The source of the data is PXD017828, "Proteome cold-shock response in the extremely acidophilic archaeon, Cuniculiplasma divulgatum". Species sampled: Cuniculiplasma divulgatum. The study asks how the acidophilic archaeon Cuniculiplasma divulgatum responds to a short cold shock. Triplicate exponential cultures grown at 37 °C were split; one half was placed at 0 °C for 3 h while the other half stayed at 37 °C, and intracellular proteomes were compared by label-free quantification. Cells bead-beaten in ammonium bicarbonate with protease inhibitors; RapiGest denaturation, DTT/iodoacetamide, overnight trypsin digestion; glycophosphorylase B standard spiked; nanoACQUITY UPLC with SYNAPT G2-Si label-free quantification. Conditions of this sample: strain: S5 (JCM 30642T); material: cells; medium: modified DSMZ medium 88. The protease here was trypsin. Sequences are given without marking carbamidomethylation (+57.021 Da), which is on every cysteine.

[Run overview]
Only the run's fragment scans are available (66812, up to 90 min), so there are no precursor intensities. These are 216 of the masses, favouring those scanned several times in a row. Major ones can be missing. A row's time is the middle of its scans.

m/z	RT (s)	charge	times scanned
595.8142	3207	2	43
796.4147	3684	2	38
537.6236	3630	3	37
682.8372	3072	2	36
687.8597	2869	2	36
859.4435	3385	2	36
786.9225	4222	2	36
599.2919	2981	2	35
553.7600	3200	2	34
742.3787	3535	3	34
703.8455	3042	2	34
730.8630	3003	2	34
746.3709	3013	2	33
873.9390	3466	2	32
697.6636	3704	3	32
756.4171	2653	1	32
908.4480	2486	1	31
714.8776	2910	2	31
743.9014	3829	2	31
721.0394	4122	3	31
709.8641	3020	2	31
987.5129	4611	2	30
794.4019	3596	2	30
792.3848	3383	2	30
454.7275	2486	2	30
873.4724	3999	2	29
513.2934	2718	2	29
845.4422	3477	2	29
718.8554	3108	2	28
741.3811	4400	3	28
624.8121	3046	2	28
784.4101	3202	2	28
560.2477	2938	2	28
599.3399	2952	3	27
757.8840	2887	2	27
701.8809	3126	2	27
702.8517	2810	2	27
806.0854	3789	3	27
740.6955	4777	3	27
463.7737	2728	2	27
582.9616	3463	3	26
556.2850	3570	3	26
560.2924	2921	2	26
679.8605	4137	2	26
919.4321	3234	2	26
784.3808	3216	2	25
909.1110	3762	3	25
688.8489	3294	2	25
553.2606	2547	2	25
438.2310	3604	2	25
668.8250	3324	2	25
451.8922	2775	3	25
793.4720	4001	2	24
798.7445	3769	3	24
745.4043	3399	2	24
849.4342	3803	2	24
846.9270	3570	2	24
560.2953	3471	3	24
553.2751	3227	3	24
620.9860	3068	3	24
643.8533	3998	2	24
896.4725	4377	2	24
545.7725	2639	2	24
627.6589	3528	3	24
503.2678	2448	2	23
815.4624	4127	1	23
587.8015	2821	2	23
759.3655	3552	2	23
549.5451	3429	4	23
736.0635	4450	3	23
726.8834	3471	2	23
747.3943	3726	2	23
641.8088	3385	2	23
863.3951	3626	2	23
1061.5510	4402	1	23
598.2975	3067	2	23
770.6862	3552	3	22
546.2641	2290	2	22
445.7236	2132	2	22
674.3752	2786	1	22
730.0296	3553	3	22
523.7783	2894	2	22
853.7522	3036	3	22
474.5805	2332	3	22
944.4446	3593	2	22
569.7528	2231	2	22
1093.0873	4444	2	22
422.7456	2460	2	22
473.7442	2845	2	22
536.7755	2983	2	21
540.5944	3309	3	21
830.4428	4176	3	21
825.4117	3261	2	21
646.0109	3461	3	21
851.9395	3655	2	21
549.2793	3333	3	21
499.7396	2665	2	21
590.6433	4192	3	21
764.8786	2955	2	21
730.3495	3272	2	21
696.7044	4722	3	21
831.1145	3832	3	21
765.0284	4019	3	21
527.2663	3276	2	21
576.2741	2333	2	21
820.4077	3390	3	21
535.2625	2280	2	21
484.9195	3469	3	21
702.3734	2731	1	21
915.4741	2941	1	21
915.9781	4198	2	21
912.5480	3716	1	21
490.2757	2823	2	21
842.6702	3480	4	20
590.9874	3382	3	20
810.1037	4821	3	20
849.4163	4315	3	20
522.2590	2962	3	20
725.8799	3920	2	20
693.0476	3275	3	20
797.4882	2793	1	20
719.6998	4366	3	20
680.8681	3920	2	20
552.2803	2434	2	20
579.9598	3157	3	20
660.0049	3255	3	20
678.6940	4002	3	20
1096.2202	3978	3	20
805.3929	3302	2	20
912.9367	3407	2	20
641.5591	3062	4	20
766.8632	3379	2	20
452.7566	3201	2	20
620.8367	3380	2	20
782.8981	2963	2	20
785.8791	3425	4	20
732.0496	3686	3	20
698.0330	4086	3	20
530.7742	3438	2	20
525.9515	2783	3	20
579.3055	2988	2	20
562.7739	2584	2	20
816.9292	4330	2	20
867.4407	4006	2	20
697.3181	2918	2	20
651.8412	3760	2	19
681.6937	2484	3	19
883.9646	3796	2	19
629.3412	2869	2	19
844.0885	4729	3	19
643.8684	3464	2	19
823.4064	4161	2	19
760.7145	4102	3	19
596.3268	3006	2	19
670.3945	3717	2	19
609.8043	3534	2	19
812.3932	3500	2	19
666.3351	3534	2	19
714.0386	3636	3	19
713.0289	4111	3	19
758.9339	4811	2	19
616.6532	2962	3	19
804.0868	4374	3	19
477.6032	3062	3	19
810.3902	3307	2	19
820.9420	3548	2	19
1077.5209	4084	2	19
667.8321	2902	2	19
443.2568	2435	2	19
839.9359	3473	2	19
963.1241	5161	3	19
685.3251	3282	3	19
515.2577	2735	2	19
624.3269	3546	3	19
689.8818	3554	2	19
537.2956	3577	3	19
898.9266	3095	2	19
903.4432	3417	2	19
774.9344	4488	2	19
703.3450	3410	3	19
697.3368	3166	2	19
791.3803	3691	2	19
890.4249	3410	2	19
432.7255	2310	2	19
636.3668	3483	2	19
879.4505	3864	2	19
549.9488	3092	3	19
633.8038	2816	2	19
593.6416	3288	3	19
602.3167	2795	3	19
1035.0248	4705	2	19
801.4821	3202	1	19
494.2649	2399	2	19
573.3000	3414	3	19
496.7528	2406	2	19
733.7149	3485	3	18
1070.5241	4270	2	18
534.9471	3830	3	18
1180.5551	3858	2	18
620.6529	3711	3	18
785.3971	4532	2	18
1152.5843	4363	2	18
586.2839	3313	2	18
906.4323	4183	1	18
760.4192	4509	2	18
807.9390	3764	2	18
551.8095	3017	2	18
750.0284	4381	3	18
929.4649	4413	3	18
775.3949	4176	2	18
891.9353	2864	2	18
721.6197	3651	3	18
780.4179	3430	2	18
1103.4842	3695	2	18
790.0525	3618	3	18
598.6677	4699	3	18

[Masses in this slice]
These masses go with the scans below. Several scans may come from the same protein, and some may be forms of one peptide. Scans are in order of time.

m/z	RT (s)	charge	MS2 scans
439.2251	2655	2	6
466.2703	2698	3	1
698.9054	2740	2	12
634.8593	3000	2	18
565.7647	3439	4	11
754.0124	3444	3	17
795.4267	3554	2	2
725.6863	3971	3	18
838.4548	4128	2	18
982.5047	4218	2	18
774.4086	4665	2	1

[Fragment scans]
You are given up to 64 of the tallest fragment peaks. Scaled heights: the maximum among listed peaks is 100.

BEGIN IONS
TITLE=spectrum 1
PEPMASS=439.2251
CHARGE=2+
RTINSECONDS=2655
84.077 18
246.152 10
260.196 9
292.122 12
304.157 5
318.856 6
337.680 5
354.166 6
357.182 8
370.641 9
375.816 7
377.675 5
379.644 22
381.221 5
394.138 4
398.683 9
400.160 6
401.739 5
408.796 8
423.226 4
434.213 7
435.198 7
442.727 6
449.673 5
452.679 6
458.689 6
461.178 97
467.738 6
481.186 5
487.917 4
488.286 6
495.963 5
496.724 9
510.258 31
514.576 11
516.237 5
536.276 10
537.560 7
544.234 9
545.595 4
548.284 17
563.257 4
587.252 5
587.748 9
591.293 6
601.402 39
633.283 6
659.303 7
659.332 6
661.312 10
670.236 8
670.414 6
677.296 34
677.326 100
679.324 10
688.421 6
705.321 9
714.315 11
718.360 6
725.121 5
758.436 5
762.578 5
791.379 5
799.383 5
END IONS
Identified fragments: 304.157 = y2 +ER, 435.198 = y3 +M, 548.284 = y4 +I, 677.326 = y5 +E
Shortlist:
  SIEIMER - 0.98
Source protein: 8-amino-7-ketopelargonate synthase (CSP5_0319, A0A1N5SQX4)

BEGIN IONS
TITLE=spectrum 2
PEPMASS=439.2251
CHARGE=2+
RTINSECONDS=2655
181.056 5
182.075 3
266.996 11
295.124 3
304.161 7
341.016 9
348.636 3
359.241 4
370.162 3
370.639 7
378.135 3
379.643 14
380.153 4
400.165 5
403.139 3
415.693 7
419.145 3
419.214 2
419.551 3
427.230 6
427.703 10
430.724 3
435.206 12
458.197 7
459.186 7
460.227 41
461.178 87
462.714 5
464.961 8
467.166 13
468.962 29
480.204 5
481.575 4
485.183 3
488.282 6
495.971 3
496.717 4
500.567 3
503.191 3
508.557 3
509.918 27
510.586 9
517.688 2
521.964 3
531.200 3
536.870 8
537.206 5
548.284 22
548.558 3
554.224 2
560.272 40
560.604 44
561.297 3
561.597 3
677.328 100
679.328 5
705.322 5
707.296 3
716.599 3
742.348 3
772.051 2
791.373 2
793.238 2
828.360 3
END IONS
Same precursor as scan 1 and at about the same time. Shared peaks include that scan's y2, y3, y4 and y5.
Identified fragments: 304.161 = y2 +ER, 435.206 = y3 +M, 548.284 = y4 +I, 677.328 = y5 +E
Shortlist:
  SIEIMER - 0.95
Source protein: 8-amino-7-ketopelargonate synthase (CSP5_0319, A0A1N5SQX4)

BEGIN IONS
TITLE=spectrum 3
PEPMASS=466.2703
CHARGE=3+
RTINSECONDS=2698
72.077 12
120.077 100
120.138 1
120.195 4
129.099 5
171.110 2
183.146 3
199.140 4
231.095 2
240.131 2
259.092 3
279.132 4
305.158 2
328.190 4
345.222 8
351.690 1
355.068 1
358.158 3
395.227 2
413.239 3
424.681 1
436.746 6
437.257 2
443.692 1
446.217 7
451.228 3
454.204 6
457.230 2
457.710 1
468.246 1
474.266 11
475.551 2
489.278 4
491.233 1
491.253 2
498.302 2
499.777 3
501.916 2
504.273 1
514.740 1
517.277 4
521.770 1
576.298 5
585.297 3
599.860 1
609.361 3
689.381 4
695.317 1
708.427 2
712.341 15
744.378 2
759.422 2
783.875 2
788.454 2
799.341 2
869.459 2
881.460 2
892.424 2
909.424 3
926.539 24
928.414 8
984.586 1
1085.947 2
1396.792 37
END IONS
Identified fragments: 576.298 = y5, 689.381 = y6 +I, 788.454 = y7 +V, 984.586 = y9 +PV, 599.860 = y11^2+ +IT, 413.239 = b4, 609.361 = b6 +PV, 708.427 = b7 +V, 395.227 = b4-H2O, 171.110 = a2
Shortlist:
  TPITPVVIGDEKK - 0.90
Source protein: 8-amino-7-ketopelargonate synthase (CSP5_0319, A0A1N5SQX4)

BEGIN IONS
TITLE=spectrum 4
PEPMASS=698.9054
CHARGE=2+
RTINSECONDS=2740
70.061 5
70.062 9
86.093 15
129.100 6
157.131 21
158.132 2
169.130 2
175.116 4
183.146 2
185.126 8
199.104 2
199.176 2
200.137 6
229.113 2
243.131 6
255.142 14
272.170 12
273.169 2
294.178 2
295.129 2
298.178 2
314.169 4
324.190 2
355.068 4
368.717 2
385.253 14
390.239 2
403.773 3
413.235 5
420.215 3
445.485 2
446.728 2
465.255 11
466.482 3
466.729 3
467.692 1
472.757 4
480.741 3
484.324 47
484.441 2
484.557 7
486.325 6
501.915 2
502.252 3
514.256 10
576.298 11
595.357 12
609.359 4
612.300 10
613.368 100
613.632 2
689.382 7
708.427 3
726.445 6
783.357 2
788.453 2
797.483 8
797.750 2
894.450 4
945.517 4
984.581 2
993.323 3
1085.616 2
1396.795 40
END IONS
The same neutral mass as scan 3, at another charge. The peaks in common include scan 3's b4, b6, b7, y5, y6, y7 and y9.
Identified fragments: 576.298 = y5, 689.382 = y6 +I, 788.453 = y7 +V, 984.581 = y9 +PV, 1085.616 = y10 +T, 199.104 = b2 +TP, 413.235 = b4 +IT, 609.359 = b6 +PV, 708.427 = b7 +V, 502.252 = y4-NH3, 294.178 = b3-H2O, 1396.795 = precursor
Shortlist:
  TPITPVVIGDEKK - 0.90
Source protein: 8-amino-7-ketopelargonate synthase (CSP5_0319, A0A1N5SQX4)

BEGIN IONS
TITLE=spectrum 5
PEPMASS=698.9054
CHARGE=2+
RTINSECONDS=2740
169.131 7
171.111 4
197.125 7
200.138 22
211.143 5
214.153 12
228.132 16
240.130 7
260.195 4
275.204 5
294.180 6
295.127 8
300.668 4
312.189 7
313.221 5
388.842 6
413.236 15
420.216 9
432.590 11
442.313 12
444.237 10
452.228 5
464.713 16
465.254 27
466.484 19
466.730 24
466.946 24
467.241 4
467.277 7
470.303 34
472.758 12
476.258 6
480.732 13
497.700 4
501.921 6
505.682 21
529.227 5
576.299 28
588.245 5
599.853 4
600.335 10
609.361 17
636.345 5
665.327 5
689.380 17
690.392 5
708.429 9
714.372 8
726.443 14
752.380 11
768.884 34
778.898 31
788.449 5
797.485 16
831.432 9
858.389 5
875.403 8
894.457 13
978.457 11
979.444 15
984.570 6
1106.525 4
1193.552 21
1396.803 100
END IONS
Same precursor as scan 4 and at about the same time. The peaks in common include scan 4's b4, b6, b7, y5, y6, y7 and y9.
Identified fragments: 275.204 = y2 +KK, 576.299 = y5 +GDE, 689.380 = y6 +I, 788.449 = y7 +V, 984.570 = y9 +PV, 599.853 = y11^2+ +IT, 312.189 = b3 +TPI, 413.236 = b4 +T, 609.361 = b6 +PV, 708.429 = b7 +V, 294.180 = b3-H2O, 171.111 = a2, 690.392 = precursor-NH3^2+, 1396.803 = precursor
Shortlist:
  TPITPVVIGDEKK - 0.99
Source protein: 8-amino-7-ketopelargonate synthase (CSP5_0319, A0A1N5SQX4)

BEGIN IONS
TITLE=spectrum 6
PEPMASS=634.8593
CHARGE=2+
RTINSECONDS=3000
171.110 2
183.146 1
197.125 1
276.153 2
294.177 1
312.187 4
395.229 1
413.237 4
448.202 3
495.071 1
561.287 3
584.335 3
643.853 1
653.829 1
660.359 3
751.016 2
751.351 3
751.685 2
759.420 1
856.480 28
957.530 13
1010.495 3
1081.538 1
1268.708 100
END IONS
Against scan 3, the neutral mass is about 128.09 Da lighter. Shared peaks include that scan's b4. Shifted by that mass: that scan's y5 to 448.202 (y4 here), y6 to 561.287 (y5 here), y7 to 660.359 (y6 here).
Identified fragments: 276.153 = y2 +EK, 448.202 = y4 +GD, 561.287 = y5 +I, 660.359 = y6 +V, 759.420 = y7 +V, 856.480 = y8 +P, 957.530 = y9 +T, 584.335 = y11^2+ +PI, 312.187 = b3 +TPI, 413.237 = b4 +T, 294.177 = b3-H2O, 395.229 = b4-H2O, 171.110 = a2, 1268.708 = precursor
Shortlist:
  TPITPVVIGDEK - 0.99
Source protein: 8-amino-7-ketopelargonate synthase (CSP5_0319, A0A1N5SQX4)

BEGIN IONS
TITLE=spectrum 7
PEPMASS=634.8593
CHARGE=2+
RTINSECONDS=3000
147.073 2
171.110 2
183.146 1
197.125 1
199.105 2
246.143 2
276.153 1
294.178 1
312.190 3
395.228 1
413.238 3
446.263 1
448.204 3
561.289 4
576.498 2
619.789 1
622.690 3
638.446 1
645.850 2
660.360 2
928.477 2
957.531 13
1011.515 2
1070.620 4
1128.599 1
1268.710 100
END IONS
Same precursor as scan 6 and at about the same time. Recurring here: that scan's b3, b4, y2, y4, y5, y6 and y9.
Identified fragments: 276.153 = y2 +EK, 448.204 = y4 +GD, 561.289 = y5 +I, 660.360 = y6 +V, 957.531 = y9 +TPV, 1070.620 = y10 +I, 199.105 = b2 +TP, 312.190 = b3 +I, 413.238 = b4 +T, 294.178 = b3-H2O, 395.228 = b4-H2O, 171.110 = a2, 1268.710 = precursor
Shortlist:
  TPITPVVIGDEK - 0.99
Source protein: 8-amino-7-ketopelargonate synthase (CSP5_0319, A0A1N5SQX4)

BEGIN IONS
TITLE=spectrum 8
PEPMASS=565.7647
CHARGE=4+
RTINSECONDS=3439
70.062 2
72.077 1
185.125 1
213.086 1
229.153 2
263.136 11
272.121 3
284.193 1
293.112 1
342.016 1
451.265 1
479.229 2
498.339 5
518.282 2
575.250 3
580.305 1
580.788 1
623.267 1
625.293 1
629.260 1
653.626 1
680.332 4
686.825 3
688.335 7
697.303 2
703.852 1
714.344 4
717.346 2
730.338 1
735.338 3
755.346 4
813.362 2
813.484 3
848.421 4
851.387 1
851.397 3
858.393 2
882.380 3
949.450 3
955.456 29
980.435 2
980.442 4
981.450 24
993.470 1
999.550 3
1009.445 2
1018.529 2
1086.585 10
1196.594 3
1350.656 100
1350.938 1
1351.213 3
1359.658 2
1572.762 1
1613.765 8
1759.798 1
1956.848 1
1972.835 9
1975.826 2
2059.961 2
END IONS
Identified fragments: 1196.594 = y12, 1359.658 = y13 +Y, 680.332 = y13^2+, 623.267 = b5
Shortlist:
  DKYDTMFYVDDAHGEGVLGK - 0.60
  another sequence or form - 0.40
Source protein: 8-amino-7-ketopelargonate synthase (CSP5_0319, A0A1N5SQX4), if the peptide is right

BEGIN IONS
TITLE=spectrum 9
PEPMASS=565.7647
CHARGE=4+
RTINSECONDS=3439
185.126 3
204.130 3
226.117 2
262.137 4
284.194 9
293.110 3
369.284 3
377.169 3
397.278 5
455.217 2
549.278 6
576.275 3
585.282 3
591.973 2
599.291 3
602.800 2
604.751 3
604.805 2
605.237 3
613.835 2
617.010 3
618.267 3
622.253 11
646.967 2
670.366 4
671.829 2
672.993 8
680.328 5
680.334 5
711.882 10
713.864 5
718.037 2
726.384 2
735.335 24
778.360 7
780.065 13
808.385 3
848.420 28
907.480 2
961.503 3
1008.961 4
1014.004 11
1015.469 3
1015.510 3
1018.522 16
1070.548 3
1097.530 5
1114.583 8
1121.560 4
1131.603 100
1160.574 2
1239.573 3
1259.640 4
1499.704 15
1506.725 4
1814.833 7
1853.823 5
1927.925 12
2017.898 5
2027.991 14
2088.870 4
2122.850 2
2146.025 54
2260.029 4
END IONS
Identified fragments: 1097.530 = y11, 680.328 = y13^2+ +YV, 1506.725 = y14 +F, 1853.823 = y17 +DTM, 1008.961 = y18^2+ +Y, 671.829 = y13-NH3^2+, 226.117 = b2-H2O, 2260.029 = precursor
Shortlist:
  DKYDTMFYVDDAHGEGVLGK - 0.90
Source protein: 8-amino-7-ketopelargonate synthase (CSP5_0319, A0A1N5SQX4)
Another precursor seems to contribute: LGIIINMDDK, 2+, precursor 566.30. Ions: 377.169 = y3, 397.278 = b4, 622.253 = y5, 735.335 = y6, 848.420 = y7, 961.503 = y8, 1018.522 = y9

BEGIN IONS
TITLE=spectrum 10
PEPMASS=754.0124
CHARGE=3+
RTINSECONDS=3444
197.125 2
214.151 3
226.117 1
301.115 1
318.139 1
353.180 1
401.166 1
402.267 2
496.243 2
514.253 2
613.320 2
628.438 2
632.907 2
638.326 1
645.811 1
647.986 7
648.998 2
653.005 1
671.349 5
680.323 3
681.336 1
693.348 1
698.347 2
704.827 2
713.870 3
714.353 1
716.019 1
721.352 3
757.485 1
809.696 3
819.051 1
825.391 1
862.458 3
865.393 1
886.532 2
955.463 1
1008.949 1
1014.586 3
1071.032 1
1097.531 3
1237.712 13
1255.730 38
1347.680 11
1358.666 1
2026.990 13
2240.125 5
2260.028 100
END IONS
Same neutral mass as scan 9, in a different charge state and at about the same time. The peaks in common include scan 9's y11, y13^2+ and y18^2+.
Identified fragments: 1097.531 = y11, 680.323 = y13^2+ +YV, 1008.949 = y18^2+, 226.117 = b2-H2O, 2260.028 = precursor
Shortlist:
  DKYDTMFYVDDAHGEGVLGK - 0.60
  another sequence or form - 0.40
Source protein: 8-amino-7-ketopelargonate synthase (CSP5_0319, A0A1N5SQX4), if the peptide is right

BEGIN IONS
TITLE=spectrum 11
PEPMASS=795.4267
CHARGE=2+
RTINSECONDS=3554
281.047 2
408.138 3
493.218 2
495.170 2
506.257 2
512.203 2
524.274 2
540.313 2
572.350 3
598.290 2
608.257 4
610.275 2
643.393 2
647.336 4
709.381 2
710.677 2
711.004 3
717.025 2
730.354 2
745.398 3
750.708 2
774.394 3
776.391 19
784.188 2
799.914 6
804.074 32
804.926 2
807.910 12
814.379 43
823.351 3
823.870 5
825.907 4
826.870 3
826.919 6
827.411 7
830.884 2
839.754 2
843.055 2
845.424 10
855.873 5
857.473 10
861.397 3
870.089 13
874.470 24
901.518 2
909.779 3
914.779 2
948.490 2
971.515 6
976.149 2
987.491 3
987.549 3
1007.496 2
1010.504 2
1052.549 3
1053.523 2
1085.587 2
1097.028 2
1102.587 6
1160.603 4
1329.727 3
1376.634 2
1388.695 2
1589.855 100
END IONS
Identified fragments: 857.473 = y9, 971.515 = y10 +N, 1329.727 = y14, 506.257 = b5, 1589.855 = precursor
Shortlist:
  LFSSALNPGDTAGVLK - 0.60
  another sequence or form - 0.40
Source protein: 8-amino-7-ketopelargonate synthase (CSP5_0319, A0A1N5SQX4), if the peptide is right

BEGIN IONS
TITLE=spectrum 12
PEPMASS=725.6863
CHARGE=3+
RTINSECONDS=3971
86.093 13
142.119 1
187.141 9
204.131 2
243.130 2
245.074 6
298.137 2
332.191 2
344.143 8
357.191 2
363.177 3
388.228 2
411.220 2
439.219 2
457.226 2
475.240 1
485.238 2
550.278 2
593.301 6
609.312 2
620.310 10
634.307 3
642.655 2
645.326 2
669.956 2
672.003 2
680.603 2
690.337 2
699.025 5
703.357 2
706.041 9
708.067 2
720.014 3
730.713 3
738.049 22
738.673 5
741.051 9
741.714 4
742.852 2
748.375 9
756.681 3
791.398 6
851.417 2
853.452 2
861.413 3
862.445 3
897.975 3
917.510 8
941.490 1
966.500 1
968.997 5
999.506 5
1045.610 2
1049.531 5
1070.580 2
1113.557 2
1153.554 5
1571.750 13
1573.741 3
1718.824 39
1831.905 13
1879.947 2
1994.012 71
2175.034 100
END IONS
Identified fragments: 363.177 = y3 +GMR, 791.398 = y7, 862.445 = y8 +A, 999.506 = y9 +H, 1113.557 = y10 +N, 742.852 = y13^2+ +EEL, 1571.750 = y14 +S, 1718.824 = y15 +F, 1831.905 = y16 +I, 245.074 = b2 +ED, 344.143 = b3 +V, 457.226 = b4 +I, 439.219 = b4-H2O, 720.014 = precursor-NH3^3+, 2175.034 = precursor
Shortlist:
  EDVIFSEELNHASIIDGMR - 0.99
Source protein: 8-amino-7-ketopelargonate synthase (CSP5_0319, A0A1N5SQX4)

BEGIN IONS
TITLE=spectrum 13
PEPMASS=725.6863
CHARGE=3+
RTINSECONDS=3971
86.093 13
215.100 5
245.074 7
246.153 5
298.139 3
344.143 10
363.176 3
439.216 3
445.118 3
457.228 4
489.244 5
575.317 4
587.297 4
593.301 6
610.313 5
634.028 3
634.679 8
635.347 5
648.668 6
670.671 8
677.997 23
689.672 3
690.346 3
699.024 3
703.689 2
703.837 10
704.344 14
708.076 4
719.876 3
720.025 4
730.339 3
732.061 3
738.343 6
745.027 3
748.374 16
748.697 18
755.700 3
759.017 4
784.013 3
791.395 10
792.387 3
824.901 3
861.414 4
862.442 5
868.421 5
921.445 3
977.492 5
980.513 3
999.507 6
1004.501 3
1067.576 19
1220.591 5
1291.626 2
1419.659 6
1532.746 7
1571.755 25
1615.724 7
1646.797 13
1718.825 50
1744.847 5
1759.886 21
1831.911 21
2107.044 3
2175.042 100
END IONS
The same precursor as scan 12 and at about the same time. The peaks in common include that scan's b4, y3, y7, y8, y9, y14, y15 and y16.
Identified fragments: 363.176 = y3 +GMR, 791.395 = y7, 862.442 = y8 +A, 999.507 = y9 +H, 1571.755 = y14, 1718.825 = y15 +F, 1831.911 = y16 +I, 245.074 = b2 +ED, 344.143 = b3 +V, 457.228 = b4 +I, 439.216 = b4-H2O, 2175.042 = precursor
Shortlist:
  EDVIFSEELNHASIIDGMR - 0.90
Source protein: 8-amino-7-ketopelargonate synthase (CSP5_0319, A0A1N5SQX4)

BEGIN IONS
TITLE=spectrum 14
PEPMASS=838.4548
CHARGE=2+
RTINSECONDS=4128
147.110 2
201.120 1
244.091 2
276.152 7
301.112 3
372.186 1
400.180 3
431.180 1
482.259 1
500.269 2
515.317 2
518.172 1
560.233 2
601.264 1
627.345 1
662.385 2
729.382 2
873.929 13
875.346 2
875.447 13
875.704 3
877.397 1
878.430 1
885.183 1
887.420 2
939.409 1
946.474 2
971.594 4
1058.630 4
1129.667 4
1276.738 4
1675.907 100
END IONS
Identified fragments: 515.317 = y5, 662.385 = y6 +F, 971.594 = y9 +PIV, 1058.630 = y10 +S, 1129.667 = y11 +A, 1276.738 = y12 +F, 244.091 = b2 +NE, 301.112 = b3 +G, 400.180 = b4 +V, 201.120 = y2-NH3, 601.264 = b6-NH3, 372.186 = a4, 1675.907 = precursor
Shortlist:
  NEGVFASPIVFPTVAK - 0.99
Source protein: 8-amino-7-ketopelargonate synthase (CSP5_0319, A0A1N5SQX4)

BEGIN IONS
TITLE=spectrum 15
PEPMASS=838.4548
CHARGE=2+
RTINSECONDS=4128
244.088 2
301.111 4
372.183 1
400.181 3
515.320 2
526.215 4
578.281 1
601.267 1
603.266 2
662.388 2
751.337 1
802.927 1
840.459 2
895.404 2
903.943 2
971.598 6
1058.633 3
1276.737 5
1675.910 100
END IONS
The same precursor as scan 14 and at about the same time. Shared peaks include that scan's b2, b3, b4, y5, y6, y9, y10 and y12.
Identified fragments: 515.320 = y5, 662.388 = y6 +F, 971.598 = y9 +PIV, 1058.633 = y10 +S, 1276.737 = y12 +FA, 244.088 = b2 +NE, 301.111 = b3 +G, 400.181 = b4 +V, 601.267 = b6-NH3, 1675.910 = precursor
Shortlist:
  NEGVFASPIVFPTVAK - 0.90
Source protein: 8-amino-7-ketopelargonate synthase (CSP5_0319, A0A1N5SQX4)

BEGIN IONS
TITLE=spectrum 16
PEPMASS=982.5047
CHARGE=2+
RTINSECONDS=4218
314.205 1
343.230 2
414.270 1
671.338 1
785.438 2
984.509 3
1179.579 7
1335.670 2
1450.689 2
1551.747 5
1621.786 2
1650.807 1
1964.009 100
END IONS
Identified fragments: 343.230 = y3 +PVK, 414.270 = y4 +A, 1179.579 = y11, 1335.670 = y13 +GV, 1450.689 = y14 +D, 1551.747 = y15 +T, 1650.807 = y16 +V, 314.205 = b3 +SLI, 785.438 = b8, 1621.786 = b16, 1964.009 = precursor
Shortlist:
  SLIVTDGVFSMDGDIAPVK - 0.90
Source protein: 8-amino-7-ketopelargonate synthase (CSP5_0319, A0A1N5SQX4)

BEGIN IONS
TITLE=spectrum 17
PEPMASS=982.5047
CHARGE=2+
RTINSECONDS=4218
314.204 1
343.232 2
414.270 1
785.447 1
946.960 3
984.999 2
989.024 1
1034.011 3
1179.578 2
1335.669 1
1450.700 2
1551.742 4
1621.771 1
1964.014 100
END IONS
The same precursor as scan 16 and at about the same time. Shared peaks include scan 16's b8, b16, y3, y4, y11, y13, y14 and y15.
Identified fragments: 343.232 = y3 +PVK, 414.270 = y4 +A, 1179.578 = y11, 1335.669 = y13 +GV, 1450.700 = y14 +D, 1551.742 = y15 +T, 314.204 = b3 +SLI, 785.447 = b8, 1621.771 = b16, 1964.014 = precursor
Shortlist:
  SLIVTDGVFSMDGDIAPVK - 0.90
Source protein: 8-amino-7-ketopelargonate synthase (CSP5_0319, A0A1N5SQX4)

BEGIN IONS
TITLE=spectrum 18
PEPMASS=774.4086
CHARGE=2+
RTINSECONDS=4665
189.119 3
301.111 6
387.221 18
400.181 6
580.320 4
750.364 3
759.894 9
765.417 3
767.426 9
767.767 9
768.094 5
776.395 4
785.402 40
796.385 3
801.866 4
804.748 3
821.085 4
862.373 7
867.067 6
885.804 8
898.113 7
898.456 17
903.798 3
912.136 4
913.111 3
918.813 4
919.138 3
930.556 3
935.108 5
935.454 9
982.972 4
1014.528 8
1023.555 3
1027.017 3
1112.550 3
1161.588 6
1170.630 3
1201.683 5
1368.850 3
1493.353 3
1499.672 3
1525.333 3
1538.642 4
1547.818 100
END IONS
Relative to scan 14, this peptide measures about 128.09 Da lighter. The peaks in common include scan 14's b3 and b4. Shifted by that mass: that scan's y5 to 387.221 (y4 here).
Identified fragments: 189.119 = y2 +VA, 387.221 = y4 +PT, 301.111 = b3 +NEG, 400.181 = b4 +V, 1014.528 = b10, 1161.588 = b11 +F
Shortlist:
  NEGVFASPIVFPTVA - 0.75
  another sequence or form - 0.25
Source protein: 8-amino-7-ketopelargonate synthase (CSP5_0319, A0A1N5SQX4), if the peptide is right

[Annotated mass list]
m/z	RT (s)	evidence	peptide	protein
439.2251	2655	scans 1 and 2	SIEIMER	8-amino-7-ketopelargonate synthase (A0A1N5SQX4)
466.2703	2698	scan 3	TPITPVVIGDEKK	8-amino-7-ketopelargonate synthase (A0A1N5SQX4)
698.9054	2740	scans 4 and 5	TPITPVVIGDEKK	8-amino-7-ketopelargonate synthase (A0A1N5SQX4)
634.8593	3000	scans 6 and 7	TPITPVVIGDEK	8-amino-7-ketopelargonate synthase (A0A1N5SQX4)
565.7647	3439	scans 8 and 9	DKYDTMFYVDDAHGEGVLGK	8-amino-7-ketopelargonate synthase (A0A1N5SQX4)
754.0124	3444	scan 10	DKYDTMFYVDDAHGEGVLGK (uncertain)	8-amino-7-ketopelargonate synthase (A0A1N5SQX4), if the peptide is right
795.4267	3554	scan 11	LFSSALNPGDTAGVLK (uncertain)	8-amino-7-ketopelargonate synthase (A0A1N5SQX4), if the peptide is right
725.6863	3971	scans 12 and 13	EDVIFSEELNHASIIDGMR	8-amino-7-ketopelargonate synthase (A0A1N5SQX4)
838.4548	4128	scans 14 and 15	NEGVFASPIVFPTVAK	8-amino-7-ketopelargonate synthase (A0A1N5SQX4)
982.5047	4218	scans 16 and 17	SLIVTDGVFSMDGDIAPVK	8-amino-7-ketopelargonate synthase (A0A1N5SQX4)
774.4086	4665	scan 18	NEGVFASPIVFPTVA (uncertain)	8-amino-7-ketopelargonate synthase (A0A1N5SQX4), if the peptide is right

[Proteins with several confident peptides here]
- Scans 1, 2, 3, 4, 5, 6, 7, 9, 12, 13, 14, 15, 16 and 17: 7 peptides of 8-amino-7-ketopelargonate synthase (CSP5_0319, A0A1N5SQX4). These scans cover residues 123-141, 172-190, 197-216, 283-289, 320-332 and 343-358 of its 393 residues. Scans 8, 10, 11 and 18 may belong here too.